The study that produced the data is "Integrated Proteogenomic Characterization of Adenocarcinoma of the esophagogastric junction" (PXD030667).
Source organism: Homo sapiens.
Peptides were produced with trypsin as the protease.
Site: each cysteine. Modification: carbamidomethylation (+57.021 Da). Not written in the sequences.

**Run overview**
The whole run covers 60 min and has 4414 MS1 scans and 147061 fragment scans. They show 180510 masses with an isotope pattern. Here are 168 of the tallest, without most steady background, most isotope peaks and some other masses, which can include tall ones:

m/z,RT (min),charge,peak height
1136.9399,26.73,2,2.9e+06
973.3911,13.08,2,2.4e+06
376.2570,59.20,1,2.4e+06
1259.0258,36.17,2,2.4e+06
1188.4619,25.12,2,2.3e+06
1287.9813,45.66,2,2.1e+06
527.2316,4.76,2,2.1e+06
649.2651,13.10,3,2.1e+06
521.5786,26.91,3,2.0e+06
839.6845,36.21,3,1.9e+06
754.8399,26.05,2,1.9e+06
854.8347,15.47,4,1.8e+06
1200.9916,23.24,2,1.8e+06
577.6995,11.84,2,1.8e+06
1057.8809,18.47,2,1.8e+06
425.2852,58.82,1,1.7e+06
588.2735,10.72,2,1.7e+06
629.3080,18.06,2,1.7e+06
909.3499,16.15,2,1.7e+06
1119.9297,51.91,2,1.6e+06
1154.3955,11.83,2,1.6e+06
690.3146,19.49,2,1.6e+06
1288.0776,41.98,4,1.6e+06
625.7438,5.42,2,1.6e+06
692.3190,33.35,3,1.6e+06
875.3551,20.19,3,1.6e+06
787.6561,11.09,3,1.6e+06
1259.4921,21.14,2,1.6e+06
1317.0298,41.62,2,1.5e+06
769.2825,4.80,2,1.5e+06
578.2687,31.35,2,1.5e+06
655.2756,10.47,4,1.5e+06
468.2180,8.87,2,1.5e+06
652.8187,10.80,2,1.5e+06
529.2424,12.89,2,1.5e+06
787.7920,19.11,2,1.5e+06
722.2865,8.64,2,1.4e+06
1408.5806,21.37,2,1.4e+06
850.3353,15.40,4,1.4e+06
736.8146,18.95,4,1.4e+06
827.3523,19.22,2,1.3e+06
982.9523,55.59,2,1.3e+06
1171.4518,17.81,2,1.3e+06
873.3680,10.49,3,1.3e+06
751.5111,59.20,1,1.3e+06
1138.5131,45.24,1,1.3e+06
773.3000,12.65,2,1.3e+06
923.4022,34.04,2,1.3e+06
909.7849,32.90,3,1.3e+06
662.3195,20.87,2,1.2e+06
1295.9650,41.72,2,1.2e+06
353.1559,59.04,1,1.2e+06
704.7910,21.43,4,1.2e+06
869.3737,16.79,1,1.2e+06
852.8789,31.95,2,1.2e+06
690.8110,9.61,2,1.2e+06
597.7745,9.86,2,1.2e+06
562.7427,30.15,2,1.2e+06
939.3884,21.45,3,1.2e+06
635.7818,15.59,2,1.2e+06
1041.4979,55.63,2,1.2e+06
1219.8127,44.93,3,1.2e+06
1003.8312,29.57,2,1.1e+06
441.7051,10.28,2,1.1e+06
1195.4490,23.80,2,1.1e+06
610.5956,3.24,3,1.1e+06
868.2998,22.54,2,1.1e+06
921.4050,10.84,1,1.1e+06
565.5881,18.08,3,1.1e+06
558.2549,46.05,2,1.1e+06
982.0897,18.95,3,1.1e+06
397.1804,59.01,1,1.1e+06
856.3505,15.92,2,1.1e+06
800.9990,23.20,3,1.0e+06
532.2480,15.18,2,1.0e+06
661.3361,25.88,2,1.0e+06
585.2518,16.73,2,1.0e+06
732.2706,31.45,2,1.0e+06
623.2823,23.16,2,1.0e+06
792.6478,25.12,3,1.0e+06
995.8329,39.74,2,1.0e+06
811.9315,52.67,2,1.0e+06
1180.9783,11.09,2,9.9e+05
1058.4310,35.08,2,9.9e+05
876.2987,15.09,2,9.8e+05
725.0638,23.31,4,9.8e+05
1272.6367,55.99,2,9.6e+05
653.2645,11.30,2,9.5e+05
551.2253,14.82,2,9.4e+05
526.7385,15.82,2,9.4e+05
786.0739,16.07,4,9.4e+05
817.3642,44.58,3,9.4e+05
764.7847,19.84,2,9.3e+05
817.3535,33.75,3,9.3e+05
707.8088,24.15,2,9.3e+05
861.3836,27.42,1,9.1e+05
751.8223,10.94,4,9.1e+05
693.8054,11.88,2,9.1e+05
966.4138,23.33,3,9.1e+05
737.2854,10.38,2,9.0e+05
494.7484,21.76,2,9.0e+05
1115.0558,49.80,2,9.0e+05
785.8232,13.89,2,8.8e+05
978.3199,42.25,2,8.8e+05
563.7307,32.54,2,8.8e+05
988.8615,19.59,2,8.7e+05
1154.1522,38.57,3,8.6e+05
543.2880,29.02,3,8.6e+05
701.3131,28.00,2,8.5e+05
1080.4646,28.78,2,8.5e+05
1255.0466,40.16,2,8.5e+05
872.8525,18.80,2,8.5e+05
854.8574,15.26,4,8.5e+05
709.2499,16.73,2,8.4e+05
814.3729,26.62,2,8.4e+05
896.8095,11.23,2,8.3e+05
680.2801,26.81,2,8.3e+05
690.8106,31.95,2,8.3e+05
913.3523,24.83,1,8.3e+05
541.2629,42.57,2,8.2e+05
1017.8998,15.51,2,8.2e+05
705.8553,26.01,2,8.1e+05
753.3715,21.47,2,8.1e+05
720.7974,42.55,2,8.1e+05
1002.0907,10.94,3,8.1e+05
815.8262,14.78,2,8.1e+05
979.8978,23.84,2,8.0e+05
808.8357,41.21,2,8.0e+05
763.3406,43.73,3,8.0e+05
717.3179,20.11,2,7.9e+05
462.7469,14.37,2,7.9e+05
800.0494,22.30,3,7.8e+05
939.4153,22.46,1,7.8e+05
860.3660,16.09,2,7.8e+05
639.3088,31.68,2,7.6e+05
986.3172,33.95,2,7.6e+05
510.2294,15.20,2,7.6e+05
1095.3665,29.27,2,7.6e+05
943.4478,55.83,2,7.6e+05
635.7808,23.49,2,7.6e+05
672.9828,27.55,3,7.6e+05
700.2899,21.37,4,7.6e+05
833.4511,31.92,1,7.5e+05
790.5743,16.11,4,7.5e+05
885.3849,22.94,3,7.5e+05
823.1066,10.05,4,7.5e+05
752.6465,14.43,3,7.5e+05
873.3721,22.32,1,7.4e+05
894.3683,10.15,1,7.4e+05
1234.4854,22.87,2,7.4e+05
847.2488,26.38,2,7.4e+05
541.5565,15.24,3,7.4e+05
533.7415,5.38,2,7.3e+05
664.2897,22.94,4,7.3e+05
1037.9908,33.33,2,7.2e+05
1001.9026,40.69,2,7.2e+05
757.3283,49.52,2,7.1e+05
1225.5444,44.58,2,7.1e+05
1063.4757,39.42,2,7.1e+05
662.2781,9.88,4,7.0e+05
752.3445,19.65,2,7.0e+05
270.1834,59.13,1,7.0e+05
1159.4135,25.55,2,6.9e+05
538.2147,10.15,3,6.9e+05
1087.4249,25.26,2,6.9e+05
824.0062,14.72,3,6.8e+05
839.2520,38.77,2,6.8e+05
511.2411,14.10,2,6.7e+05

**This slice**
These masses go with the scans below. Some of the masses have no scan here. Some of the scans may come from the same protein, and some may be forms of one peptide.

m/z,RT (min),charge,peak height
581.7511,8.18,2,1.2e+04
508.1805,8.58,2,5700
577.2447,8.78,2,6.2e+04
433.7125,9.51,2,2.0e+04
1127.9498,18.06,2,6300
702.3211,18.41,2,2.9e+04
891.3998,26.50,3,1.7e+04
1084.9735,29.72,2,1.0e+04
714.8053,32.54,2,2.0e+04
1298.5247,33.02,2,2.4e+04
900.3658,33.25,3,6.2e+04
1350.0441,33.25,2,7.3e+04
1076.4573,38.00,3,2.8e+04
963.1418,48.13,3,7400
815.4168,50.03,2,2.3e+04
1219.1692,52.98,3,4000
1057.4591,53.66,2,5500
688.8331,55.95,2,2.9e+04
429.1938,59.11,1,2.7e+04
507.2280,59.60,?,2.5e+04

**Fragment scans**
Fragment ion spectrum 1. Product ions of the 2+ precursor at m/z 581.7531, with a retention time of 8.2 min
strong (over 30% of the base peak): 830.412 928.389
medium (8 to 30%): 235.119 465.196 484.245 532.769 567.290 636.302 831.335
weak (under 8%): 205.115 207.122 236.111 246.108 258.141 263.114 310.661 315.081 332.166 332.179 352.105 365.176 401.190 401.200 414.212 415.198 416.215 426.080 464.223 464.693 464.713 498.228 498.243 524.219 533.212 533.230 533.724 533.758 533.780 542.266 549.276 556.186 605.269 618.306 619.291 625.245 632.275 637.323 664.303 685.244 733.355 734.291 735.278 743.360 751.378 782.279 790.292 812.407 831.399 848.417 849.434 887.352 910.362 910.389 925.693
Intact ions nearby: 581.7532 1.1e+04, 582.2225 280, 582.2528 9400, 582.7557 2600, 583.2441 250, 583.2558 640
Ion assignments: 207.122 a2, 235.119 b2, 258.141 y2-H2O, 332.166 b3, 464.693 y8++, 484.245 y9-H3PO4++, 498.243 b5-H3PO4, 524.219 y9-H2O++, 532.769 precursor-H3PO4++, 533.230 y9++, 549.276 y5-H2O, 556.186 internal PS(ph)PGH, 567.290 y5, 636.302 y6-H3PO4, 733.355 y7-H3PO4, 734.291 y6, 830.412 y8-H3PO4, 831.335 y7, 887.352 b8, 910.389 y8-H2O, 928.389 y8
Plausible peptides:
  PHPPS(ph)PGHEK	0.90

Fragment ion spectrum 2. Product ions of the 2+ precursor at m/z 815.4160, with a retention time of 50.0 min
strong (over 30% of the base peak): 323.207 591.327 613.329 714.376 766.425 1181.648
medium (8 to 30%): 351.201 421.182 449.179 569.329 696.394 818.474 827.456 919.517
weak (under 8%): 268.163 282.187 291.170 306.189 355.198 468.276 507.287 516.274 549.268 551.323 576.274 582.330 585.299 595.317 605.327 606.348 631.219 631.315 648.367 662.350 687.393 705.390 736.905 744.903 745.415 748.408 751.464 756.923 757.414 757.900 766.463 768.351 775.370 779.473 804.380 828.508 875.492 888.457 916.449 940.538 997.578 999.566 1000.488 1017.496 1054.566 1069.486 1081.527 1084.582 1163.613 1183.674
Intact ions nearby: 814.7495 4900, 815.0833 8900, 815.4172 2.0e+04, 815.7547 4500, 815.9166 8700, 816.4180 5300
Ion assignments: 291.170 y3, 351.201 b4-H3PO4, 355.198 internal LPSG, 421.182 a4, 449.179 b4, 468.276 internal PSGLL, 516.274 y5, 569.329 internal PSGLLT, 582.330 y12-H2O++, 591.327 y12++, 595.317 y6-H2O, 613.329 y6, 687.393 y14-H2O++, 696.394 y14++, 705.390 b8-H3PO4, 714.376 y7, 766.425 precursor-H3PO4++, 818.474 b9-H3PO4, 827.456 y8, 888.457 a9, 916.449 b9, 919.517 b10-H3PO4, 940.538 y9, 997.578 y10, 1017.496 b10, 1084.582 y11, 1181.648 y12
Plausible peptides:
  AS(ph)PLPSGLLTPPQSGK	0.99
From: G1/S-specific cyclin-E1 (CCNE1, P24864)

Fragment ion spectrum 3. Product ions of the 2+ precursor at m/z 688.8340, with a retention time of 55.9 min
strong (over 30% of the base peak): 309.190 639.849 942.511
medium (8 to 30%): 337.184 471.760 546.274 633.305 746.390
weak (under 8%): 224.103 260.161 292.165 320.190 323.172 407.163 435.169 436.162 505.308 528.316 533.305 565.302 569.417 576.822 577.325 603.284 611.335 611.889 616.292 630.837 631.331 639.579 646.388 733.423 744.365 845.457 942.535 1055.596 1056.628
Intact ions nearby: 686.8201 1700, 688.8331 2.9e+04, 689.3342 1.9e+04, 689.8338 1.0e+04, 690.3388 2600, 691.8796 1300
Ion assignments: 224.103 b3-H3PO4, 337.184 b4-H3PO4, 407.163 a4, 435.169 b4, 471.760 y8++, 533.305 b6-H3PO4, 546.274 y4, 576.822 y10++, 611.335 y11-H3PO4++, 633.305 y5, 639.849 precursor-H3PO4++, 646.388 b7-H3PO4, 733.423 b8-H3PO4, 744.365 b7, 746.390 y6, 845.457 y7, 942.511 y8, 1055.596 y9
Plausible peptides:
  GS(ph)PLPVLSWANR	0.99
From: G1/S-specific cyclin-E1 (CCNE1, P24864)

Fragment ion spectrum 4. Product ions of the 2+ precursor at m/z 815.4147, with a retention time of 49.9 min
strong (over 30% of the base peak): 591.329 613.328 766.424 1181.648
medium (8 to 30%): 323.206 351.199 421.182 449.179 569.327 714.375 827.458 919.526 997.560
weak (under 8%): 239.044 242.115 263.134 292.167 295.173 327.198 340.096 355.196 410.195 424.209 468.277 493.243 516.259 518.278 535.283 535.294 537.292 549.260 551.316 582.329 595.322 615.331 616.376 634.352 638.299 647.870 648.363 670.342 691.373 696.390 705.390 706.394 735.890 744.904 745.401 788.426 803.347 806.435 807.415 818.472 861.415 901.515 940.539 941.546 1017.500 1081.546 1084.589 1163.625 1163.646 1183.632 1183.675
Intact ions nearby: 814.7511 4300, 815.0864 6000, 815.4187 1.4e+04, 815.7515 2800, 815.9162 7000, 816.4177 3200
Same precursor as scan 2 and at about the same time. The peaks in common include scan 2's y7, y8, y9, y10, y11, y12, y12++ and y14++.
Ion assignments: 239.044 b2, 242.115 internal PSG, 351.199 b4-H3PO4, 355.196 internal LPSG, 421.182 a4, 449.179 b4, 468.277 internal PSGLL, 535.283 b6-H3PO4, 569.327 internal PSGLLT, 582.329 y12-H2O++, 591.329 y12++, 595.322 y6-H2O, 613.328 y6, 647.870 y13++, 696.390 y14++, 705.390 b8-H3PO4, 714.375 y7, 766.424 precursor-H3PO4++, 818.472 b9-H3PO4, 827.458 y8, 919.526 b10-H3PO4, 940.539 y9, 997.560 y10, 1017.500 b10, 1084.589 y11, 1163.646 y12-H2O, 1181.648 y12
Plausible peptides:
  AS(ph)PLPSGLLTPPQSGK	0.99
From: G1/S-specific cyclin-E1 (CCNE1, P24864)

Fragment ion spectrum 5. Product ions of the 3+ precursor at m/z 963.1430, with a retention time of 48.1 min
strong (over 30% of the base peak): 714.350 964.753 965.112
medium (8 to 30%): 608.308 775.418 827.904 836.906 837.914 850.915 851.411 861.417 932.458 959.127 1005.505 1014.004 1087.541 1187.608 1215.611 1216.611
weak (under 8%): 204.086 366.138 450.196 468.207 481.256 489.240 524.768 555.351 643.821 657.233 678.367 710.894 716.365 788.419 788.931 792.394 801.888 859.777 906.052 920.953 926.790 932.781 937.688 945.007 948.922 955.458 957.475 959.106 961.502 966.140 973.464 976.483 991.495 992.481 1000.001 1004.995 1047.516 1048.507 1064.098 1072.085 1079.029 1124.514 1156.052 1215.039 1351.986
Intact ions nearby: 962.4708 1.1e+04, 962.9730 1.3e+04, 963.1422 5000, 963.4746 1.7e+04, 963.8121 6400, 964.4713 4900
Ion assignments: no ion series assigned
Plausible peptides: not identified

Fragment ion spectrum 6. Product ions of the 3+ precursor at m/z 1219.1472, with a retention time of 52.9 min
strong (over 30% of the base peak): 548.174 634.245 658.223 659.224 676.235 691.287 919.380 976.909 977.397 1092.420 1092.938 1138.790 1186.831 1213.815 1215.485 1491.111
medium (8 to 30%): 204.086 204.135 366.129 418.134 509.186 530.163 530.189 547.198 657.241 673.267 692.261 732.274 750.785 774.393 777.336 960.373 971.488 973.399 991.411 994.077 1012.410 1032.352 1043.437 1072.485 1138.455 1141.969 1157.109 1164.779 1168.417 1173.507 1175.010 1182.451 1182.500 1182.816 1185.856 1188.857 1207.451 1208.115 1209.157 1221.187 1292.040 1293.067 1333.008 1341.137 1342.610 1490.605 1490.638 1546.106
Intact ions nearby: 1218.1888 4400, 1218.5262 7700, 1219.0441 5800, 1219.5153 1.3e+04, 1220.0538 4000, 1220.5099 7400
Ion assignments: 530.163 b5-H2O, 548.174 b5, 634.245 y10++, 658.223 b6-H2O, 676.235 b6, 777.336 y6, 919.380 y15++, 976.909 y16++, 1012.410 y17++, 1043.437 y18-H3PO4++, 1092.420 y18++, 1141.969 y19++, 1490.605 y25++, 1491.111 y25++ M+1, 1546.106 y26-NH3++
Plausible peptides:
  DQCGSQPWDNNAVCADPCSLIPT(ph)PDKEDDDR	0.85
From: G1/S-specific cyclin-E1 (CCNE1, P24864)

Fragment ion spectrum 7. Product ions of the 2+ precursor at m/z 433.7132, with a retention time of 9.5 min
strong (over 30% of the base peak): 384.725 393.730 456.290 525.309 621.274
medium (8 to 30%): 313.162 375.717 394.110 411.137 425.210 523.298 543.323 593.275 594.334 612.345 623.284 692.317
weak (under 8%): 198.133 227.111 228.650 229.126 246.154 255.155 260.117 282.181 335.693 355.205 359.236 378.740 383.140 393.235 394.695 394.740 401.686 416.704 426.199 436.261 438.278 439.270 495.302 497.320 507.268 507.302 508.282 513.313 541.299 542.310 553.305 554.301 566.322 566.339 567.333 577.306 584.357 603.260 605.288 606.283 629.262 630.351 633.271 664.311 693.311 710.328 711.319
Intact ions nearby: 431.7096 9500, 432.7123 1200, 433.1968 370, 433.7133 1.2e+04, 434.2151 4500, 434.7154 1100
Ion assignments: 227.111 b2-NH3, 228.650 y4++, 229.126 y2-NH3, 246.154 y2, 282.181 internal PLA, 313.162 b3-H3PO4, 359.236 y3, 383.140 a3, 384.725 precursor-H3PO4++, 394.110 b3-NH3, 411.137 b3, 425.210 precursor-NH3++, 438.278 y4-H2O, 439.270 y4-NH3, 456.290 y4, 523.298 b5-H3PO4, 525.309 y5-H3PO4, 593.275 a5, 594.334 b6-H3PO4, 603.260 b5-H2O, 605.288 y5-H2O, 621.274 b5, 623.284 y5, 664.311 a6, 692.317 b6
Plausible peptides:
  SRS(ph)PLAR	0.99
From: F-box/WD repeat-containing protein 8 (FBXW8, Q8N3Y1)

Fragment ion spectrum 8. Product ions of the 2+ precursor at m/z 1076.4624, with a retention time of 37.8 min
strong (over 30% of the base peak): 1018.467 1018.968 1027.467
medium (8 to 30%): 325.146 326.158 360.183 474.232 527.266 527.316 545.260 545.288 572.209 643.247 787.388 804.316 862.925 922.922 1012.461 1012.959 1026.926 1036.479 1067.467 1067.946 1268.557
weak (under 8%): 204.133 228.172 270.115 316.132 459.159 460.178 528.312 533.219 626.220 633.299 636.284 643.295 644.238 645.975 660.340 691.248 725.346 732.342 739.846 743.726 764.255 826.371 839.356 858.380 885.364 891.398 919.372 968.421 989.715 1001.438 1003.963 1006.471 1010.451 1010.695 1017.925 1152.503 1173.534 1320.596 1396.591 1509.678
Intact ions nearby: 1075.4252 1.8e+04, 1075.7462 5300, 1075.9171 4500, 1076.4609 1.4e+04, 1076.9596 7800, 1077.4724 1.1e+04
Ion assignments: 204.133 y2, 360.183 y4-H3PO4, 474.232 y5-H3PO4, 545.260 y6-H3PO4, 572.209 y5, 626.220 y6-NH3, 643.247 y6, 787.388 y8-H3PO4, 839.356 b7, 885.364 y8, 891.398 b16++, 968.421 b8, 1027.467 precursor-H3PO4++, 1067.467 precursor-H2O++, 1067.946 precursor-NH3++, 1396.591 b12, 1509.678 b13
Plausible peptides:
  (pyro)-QAQQERDELADEIANSS(ph)GK	0.85
  (pyro)-QAQQERDELADEIANS(ph)SGK	0.15
From: Myosin-9 (MYH9, P35579)

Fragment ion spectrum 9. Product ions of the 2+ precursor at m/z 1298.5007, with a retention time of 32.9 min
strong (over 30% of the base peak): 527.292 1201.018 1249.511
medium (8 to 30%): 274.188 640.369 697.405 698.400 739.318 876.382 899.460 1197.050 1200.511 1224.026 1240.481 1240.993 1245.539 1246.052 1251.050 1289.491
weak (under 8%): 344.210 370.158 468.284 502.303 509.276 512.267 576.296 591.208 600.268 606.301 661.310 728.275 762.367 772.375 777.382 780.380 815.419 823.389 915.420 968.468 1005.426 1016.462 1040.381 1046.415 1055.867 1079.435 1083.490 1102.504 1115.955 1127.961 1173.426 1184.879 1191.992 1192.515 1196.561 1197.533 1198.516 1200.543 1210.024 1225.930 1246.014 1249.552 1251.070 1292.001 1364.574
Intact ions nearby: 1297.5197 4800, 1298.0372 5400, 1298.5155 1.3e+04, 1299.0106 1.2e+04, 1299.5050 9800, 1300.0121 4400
Ion assignments: 509.276 y5-H2O, 527.292 y5, 640.369 y6, 697.405 y7, 876.382 b8, 899.460 y9, 968.468 y10-H3PO4, 1005.426 b9, 1083.490 y11-H3PO4, 1225.930 y22-NH3++, 1249.511 precursor-H3PO4++, 1289.491 precursor-H2O++
Plausible peptides:
  KSNCLGTDEDS(ph)QDS(ph)SDGIPSAPR	0.85
  KSNCLGTDEDS(ph)QDSS(ph)DGIPSAPR	0.05
From: Histone acetyltransferase KAT5 (KAT5, Q92993)

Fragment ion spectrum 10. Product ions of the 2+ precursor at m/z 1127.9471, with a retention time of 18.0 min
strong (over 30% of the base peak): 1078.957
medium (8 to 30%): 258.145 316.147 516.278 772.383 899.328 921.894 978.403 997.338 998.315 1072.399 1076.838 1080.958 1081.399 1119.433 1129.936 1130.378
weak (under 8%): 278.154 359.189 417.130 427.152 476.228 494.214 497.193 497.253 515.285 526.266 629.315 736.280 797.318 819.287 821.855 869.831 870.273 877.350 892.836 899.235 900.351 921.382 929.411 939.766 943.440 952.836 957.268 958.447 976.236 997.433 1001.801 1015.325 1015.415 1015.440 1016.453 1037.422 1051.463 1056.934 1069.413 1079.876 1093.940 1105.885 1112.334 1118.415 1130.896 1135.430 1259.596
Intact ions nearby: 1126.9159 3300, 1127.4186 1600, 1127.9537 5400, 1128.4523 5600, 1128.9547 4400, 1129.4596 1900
Ion assignments: 316.147 y3, 427.152 b6-H3PO4, 515.285 y5, 772.383 y8, 899.328 b10-H3PO4, 921.382 b20-H3PO4++, 958.447 y10, 1078.957 precursor-H3PO4++, 1112.334 b11, 1119.433 precursor-NH3++
Plausible peptides:
  GAGDGS(ph)DEEVDGKADGAEAKPAE	0.90
From: Myosin-9 (MYH9, P35579)

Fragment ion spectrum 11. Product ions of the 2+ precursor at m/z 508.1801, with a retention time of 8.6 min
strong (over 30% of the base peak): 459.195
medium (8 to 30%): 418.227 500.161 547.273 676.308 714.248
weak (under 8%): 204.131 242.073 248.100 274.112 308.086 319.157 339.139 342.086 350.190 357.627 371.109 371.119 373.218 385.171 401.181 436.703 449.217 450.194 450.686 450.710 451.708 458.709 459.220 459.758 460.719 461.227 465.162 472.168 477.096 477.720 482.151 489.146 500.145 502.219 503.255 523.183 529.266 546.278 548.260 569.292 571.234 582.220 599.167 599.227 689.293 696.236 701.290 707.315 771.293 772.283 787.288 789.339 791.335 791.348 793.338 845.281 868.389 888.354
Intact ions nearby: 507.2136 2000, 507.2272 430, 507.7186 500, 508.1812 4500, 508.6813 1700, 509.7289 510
Ion assignments: 204.131 y2, 242.073 b3-H3PO4, 319.157 y3, 371.119 b4-H3PO4, 418.227 y4, 459.195 precursor-H3PO4++, 500.161 b5-H3PO4, 529.266 y5-H2O, 547.273 y5, 599.227 b6-H3PO4, 676.308 y6, 714.248 b7-H3PO4, 771.293 b8-H3PO4, 791.348 y7
Plausible peptides:
  GS(ph)DEEVDGK	0.99
From: Myosin-9 (MYH9, P35579)

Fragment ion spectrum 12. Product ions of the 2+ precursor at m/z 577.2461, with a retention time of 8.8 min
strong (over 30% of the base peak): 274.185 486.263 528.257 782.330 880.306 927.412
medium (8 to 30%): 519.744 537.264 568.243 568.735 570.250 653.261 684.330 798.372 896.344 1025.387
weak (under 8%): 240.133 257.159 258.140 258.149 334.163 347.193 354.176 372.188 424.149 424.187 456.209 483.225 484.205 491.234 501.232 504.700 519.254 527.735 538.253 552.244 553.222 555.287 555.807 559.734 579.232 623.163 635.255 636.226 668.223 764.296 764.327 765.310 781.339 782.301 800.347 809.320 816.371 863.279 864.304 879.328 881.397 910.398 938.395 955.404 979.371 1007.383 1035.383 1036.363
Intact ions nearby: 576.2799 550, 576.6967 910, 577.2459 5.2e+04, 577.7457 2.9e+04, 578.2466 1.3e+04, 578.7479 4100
Ion assignments: 240.133 b2-H2O, 257.159 y2-NH3, 258.140 b2, 274.185 y2, 354.176 b3-H2O, 372.188 b3, 484.205 b4-NH3, 486.263 y4, 501.232 b4, 528.257 precursor-H3PO4++, 555.287 y5-H3PO4, 568.243 precursor-H2O++, 568.735 precursor-NH3++, 570.250 b5-H3PO4, 635.255 y5-H2O, 653.261 y5, 668.223 b5, 684.330 y6-H3PO4, 764.296 y6-H2O, 782.301 y6, 782.330 b7-H3PO4, 798.372 y7-H3PO4, 863.279 b7-NH3, 879.328 y7-NH3, 880.306 b7, 881.397 b8-H3PO4, 896.344 y7, 927.412 y8-H3PO4, 979.371 b8, 1007.383 y8-H2O, 1025.387 y8
Plausible peptides:
  KENES(ph)PDVR	0.99
From: THO complex subunit 1 (THOC1, Q96FV9)

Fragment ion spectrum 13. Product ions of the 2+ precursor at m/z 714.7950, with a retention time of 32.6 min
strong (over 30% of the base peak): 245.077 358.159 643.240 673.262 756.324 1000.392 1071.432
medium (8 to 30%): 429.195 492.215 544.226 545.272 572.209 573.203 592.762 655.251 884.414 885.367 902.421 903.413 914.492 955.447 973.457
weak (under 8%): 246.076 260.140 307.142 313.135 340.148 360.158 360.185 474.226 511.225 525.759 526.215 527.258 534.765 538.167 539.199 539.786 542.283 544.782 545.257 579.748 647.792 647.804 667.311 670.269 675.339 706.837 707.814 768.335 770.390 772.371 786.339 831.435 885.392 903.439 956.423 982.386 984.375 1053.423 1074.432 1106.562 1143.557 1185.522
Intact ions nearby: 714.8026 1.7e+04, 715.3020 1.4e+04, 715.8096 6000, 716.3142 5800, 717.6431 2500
Compared with scan 8, this peptide measures about 723.33 Da lighter. Recurring here: scan 8's y5, y6 and y8. Moved by the same mass: that scan's b12 to 673.262 (b6 here), b13 to 786.339 (b7 here).
Ion assignments: 245.077 b2, 340.148 b3-H2O, 358.159 b3, 360.185 y4-H3PO4, 429.195 b4, 474.226 y5-H3PO4, 526.215 b5-H2O, 544.226 b5, 545.272 y6-H3PO4, 572.209 y5, 592.762 y11++, 643.240 y6, 655.251 b6-H2O, 673.262 b6, 756.324 y7, 768.335 b7-H2O, 786.339 b7, 885.367 y8, 902.421 y9-H3PO4, 973.457 y10-H3PO4, 982.386 y9-H2O, 1000.392 y9, 1053.423 y10-H2O, 1071.432 y10
Plausible peptides:
  DELADEIANSS(ph)GK	0.65
  DELADEIANS(ph)SGK	0.35
From: Myosin-9 (MYH9, P35579)

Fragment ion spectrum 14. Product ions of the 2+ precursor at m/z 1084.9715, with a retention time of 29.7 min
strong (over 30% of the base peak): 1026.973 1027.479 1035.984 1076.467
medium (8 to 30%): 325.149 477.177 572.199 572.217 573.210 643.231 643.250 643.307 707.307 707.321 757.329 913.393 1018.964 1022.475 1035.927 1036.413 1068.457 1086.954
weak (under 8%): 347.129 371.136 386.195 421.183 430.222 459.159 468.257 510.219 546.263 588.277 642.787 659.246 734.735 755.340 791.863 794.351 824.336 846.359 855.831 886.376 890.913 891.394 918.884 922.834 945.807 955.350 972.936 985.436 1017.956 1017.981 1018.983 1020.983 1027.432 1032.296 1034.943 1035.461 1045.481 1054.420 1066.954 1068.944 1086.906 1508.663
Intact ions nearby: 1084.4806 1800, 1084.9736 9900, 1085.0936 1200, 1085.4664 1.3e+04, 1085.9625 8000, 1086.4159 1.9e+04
Against scan 8, this peptide measures about 17.02 Da heavier. The peaks in common include that scan's y5 and y6. Moved by the same mass: scan 8's b8 to 985.436.
Ion assignments: 572.199 y5, 642.787 b11++, 643.250 y6, 707.321 b12++, 755.340 b13-NH3++, 890.913 b16-H3PO4++, 985.436 b8, 1035.984 precursor-H3PO4++, 1054.420 y10-NH3, 1076.467 precursor-NH3++
Plausible peptides:
  QAQQERDELADEIANS(ph)SGK	0.55
  QAQQERDELADEIANSS(ph)GK	0.30
From: Myosin-9 (MYH9, P35579)

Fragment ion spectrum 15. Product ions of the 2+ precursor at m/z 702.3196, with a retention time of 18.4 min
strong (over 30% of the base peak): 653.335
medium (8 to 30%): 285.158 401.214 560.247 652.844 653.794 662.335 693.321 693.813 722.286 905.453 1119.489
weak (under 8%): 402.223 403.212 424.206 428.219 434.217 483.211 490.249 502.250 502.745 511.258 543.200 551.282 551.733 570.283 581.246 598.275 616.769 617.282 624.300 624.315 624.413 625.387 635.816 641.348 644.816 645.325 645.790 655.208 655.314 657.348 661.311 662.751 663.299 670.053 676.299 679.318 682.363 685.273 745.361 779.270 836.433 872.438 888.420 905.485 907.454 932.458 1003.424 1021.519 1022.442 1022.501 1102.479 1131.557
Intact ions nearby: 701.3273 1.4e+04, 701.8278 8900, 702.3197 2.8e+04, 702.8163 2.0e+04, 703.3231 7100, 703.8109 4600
Ion assignments: 285.158 b3, 401.214 y3, 434.217 y8-H3PO4++, 483.211 y8++, 511.258 y10-H3PO4++, 551.733 y10-NH3++, 560.247 y10++, 624.315 y6-H3PO4, 653.335 precursor-H3PO4++, 682.363 b7, 693.321 precursor-H2O++, 693.813 precursor-NH3++, 722.286 y6, 836.433 b9, 905.453 b10-H3PO4, 1003.424 b10, 1021.519 y10-H3PO4, 1022.442 y9, 1102.479 y10-NH3, 1119.489 y10, 1131.557 b12-H3PO4
Plausible peptides:
  NGLPGSRPGS(ph)PER	0.99
From: Histone acetyltransferase KAT5 (KAT5, Q92993)

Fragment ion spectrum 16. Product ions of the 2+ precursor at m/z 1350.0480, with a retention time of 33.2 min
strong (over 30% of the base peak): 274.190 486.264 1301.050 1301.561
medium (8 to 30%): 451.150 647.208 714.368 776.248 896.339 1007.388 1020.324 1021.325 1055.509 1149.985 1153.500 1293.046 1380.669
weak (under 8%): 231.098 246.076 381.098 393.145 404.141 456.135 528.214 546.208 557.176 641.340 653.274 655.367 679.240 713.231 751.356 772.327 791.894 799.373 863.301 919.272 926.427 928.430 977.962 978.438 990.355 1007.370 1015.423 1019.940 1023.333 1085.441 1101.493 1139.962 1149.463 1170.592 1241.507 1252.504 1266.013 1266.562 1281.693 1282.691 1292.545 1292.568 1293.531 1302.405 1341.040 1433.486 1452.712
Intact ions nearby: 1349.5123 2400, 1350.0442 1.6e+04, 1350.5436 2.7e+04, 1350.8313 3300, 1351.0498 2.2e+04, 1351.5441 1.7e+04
Against scan 12, this peptide measures about 1545.60 Da heavier. The peaks in common include that scan's y2, y4, y5 and y7.
Ion assignments: 274.190 y2, 486.264 y4, 641.340 y11-H3PO4++, 647.208 b6, 653.274 y5, 776.248 b7, 896.339 y7, 977.962 y17-H3PO4++, 1007.388 y8-H2O, 1015.423 b18-NH3++, 1020.324 b9, 1055.509 y9-H3PO4, 1139.962 y19-H2O++, 1153.500 y9, 1266.562 y10, 1281.693 y11-H3PO4, 1282.691 y11-H3PO4 M+1, 1301.050 precursor-H3PO4++, 1301.561 precursor-H3PO4++ M+1, 1302.405 b12-H2O, 1341.040 precursor-H2O++, 1433.486 b13
Plausible peptides:
  TGEDEDEEDNDALLKENES(ph)PDVR	0.90
From: THO complex subunit 1 (THOC1, Q96FV9)

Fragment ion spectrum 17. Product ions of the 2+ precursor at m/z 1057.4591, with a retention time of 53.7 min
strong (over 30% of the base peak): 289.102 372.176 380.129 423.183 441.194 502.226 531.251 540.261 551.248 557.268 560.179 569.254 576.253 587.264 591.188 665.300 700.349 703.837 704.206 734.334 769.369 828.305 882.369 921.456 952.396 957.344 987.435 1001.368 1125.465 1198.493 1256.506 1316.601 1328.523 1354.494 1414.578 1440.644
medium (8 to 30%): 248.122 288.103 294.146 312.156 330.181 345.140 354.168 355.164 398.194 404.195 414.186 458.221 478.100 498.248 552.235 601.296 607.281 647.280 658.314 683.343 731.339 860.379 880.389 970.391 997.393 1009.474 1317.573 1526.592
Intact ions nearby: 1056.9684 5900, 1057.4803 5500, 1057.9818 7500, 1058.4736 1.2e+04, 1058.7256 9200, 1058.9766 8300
Ion assignments: 345.140 internal ESQ, 354.168 b3-H2O, 372.176 b3, 441.194 b4-H2O, 458.221 internal LESQ, 502.226 y4-H3PO4, 569.254 b5-H2O, 587.264 b5, 700.349 b6, 769.369 b7-H2O, 828.305 y6, 957.344 y7, 987.435 y8-H3PO4, 1198.493 y9, 1316.601 y11-H3PO4, 1414.578 y11
Plausible peptides:
  ELESQISELQEDLES(ph)ER	0.99
From: Myosin-9 (MYH9, P35579)

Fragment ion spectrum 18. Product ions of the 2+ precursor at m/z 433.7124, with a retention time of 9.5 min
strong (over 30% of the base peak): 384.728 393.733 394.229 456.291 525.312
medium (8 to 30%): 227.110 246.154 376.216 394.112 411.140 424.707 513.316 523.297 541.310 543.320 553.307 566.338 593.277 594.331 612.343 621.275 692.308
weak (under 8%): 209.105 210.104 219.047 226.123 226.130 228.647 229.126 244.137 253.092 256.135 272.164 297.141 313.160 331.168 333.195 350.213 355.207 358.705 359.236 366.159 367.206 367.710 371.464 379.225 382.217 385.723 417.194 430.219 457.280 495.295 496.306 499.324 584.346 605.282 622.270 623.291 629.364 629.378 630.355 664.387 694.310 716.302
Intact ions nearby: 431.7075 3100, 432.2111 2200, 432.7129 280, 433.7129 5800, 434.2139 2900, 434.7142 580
Same precursor as scan 7 and at about the same time. The peaks in common include scan 7's b3, b5, b6, y2, y3, y4, y4++ and y5.
Ion assignments: 226.130 b2-H2O, 227.110 b2-NH3, 228.647 y4++, 229.126 y2-NH3, 244.137 b2, 246.154 y2, 313.160 b3-H3PO4, 359.236 y3, 384.728 precursor-H3PO4++, 394.112 b3-NH3, 411.140 b3, 424.707 precursor-H2O++, 456.291 y4, 523.297 b5-H3PO4, 525.312 y5-H3PO4, 593.277 a5, 594.331 b6-H3PO4, 605.282 y5-H2O, 621.275 b5, 623.291 y5, 692.308 b6
Plausible peptides:
  SRS(ph)PLAR	0.98
From: F-box/WD repeat-containing protein 8 (FBXW8, Q8N3Y1)

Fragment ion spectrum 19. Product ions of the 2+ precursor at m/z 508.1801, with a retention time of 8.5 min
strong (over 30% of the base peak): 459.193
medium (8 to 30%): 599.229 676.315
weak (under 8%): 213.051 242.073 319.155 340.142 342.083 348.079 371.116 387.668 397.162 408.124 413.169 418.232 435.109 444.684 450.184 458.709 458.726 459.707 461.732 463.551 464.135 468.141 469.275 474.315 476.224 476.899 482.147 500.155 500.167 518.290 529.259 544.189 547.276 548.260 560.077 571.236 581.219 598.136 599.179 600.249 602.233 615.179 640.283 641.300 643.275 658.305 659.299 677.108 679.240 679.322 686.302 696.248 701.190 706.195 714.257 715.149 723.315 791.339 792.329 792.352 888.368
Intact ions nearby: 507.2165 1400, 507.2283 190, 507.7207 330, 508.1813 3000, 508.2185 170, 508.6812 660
Same precursor as scan 11 and at about the same time. Shared peaks include that scan's y3, y4, y5, y6 and y7.
Ion assignments: 242.073 b3-H3PO4, 319.155 y3, 371.116 b4-H3PO4, 387.668 y7-NH3++, 418.232 y4, 459.193 precursor-H3PO4++, 500.167 b5-H3PO4, 529.259 y5-H2O, 547.276 y5, 598.136 b5, 599.229 b6-H3PO4, 658.305 y6-H2O, 659.299 y6-NH3, 676.315 y6, 714.257 b7-H3PO4, 791.339 y7
Plausible peptides:
  GS(ph)DEEVDGK	0.99
From: Myosin-9 (MYH9, P35579)

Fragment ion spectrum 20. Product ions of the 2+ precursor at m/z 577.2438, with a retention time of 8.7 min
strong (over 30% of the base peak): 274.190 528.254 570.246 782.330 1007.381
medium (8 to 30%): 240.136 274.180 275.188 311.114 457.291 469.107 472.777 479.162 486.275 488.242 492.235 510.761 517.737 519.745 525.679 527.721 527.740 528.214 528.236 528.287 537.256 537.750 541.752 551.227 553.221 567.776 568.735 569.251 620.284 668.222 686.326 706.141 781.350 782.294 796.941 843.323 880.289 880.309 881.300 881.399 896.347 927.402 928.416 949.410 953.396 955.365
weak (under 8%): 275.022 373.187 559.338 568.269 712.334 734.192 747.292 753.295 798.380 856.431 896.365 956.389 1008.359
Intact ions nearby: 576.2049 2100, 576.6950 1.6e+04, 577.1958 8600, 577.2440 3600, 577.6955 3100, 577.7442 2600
Same precursor as scan 12 and at about the same time. Recurring here: that scan's b5, b7, y2, y4, y6 and y7.
Ion assignments: 240.136 b2-H2O, 274.190 y2, 486.275 y4, 528.254 precursor-H3PO4++, 568.735 precursor-NH3++, 570.246 b5-H3PO4, 668.222 b5, 782.294 y6, 782.330 b7-H3PO4, 798.380 y7-H3PO4, 880.309 b7, 881.399 b8-H3PO4, 896.347 y7, 927.402 y8-H3PO4, 1007.381 y8-H2O, 1008.359 y8-NH3
Plausible peptides:
  KENES(ph)PDVR	0.99
From: THO complex subunit 1 (THOC1, Q96FV9)

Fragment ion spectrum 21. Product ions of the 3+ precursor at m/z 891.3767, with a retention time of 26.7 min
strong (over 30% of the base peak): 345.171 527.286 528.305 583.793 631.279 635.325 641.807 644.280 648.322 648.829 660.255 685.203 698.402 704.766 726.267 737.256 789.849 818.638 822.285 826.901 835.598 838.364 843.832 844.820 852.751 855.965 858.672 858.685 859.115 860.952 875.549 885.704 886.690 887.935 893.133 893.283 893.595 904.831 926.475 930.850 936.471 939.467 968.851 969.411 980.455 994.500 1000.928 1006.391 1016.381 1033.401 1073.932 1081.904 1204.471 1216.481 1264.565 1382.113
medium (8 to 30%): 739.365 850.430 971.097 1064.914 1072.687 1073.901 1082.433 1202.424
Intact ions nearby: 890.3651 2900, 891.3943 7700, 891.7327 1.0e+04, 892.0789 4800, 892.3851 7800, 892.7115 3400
Ion assignments: 527.286 y5, 726.267 b5, 838.364 y16++, 843.832 b14++, 885.704 precursor-NH3+++, 930.850 b16++, 1064.914 b19-NH3++
Plausible peptides:
  RKS(ph)NCLGTDEDSQDSSDGIPSAPR	0.40
  RKSNCLGT(ph)DEDSQDSSDGIPSAPR	0.05
From: Histone acetyltransferase KAT5 (KAT5, Q92993), if the peptide is right

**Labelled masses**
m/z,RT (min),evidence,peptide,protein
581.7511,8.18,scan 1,PHPPS(ph)PGHEK,-
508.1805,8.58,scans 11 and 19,GS(ph)DEEVDGK,MYH9
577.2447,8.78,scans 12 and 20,KENES(ph)PDVR,THOC1
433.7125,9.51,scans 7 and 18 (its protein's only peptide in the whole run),SRS(ph)PLAR,FBXW8 (rests on one peptide)
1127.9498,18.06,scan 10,GAGDGS(ph)DEEVDGKADGAEAKPAE,MYH9
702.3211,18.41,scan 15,NGLPGSRPGS(ph)PER,KAT5
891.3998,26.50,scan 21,RKS(ph)NCLGTDEDSQDSSDGIPSAPR (only a guess),"KAT5, if the peptide is right"
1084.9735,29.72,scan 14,QAQQERDELADEIANS(ph)SGK (site uncertain),MYH9
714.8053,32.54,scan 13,DELADEIANSS(ph)GK (site uncertain),MYH9
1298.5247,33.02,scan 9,KSNCLGTDEDS(ph)QDS(ph)SDGIPSAPR (site uncertain),KAT5
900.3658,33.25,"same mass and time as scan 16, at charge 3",TGEDEDEEDNDALLKENES(ph)PDVR,THOC1
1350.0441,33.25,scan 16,TGEDEDEEDNDALLKENES(ph)PDVR,THOC1
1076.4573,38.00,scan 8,(pyro)-QAQQERDELADEIANSS(ph)GK (site uncertain),MYH9
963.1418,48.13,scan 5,unassigned,-
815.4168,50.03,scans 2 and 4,AS(ph)PLPSGLLTPPQSGK,CCNE1
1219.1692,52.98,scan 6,DQCGSQPWDNNAVCADPCSLIPT(ph)PDKEDDDR,CCNE1
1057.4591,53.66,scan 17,ELESQISELQEDLES(ph)ER,MYH9
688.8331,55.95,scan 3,GS(ph)PLPVLSWANR,CCNE1
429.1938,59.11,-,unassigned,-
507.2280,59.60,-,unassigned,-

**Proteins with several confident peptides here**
- Scans 2, 3, 4 and 6: 3 peptides of G1/S-specific cyclin-E1 (CCNE1, P24864). These scans cover residues 55-85, 102-113 and 386-401 of its 410 residues.
- Scans 8, 10, 11, 13, 14, 17 and 19: 5 peptides of Myosin-9 (MYH9, P35579). These scans cover residues 1108-1124, 1698-1716 and 1938-1960 of its 1960 residues.
- Scans 9 and 15: 2 peptides of Histone acetyltransferase KAT5 (KAT5, Q92993). These scans cover residues 81-93 and 189-211 of its 513 residues. Scan 21 may belong here too.
- Scans 12, 16 and 20: 2 peptides of THO complex subunit 1 (THOC1, Q96FV9). These scans cover residues 542-564 of its 657 residues.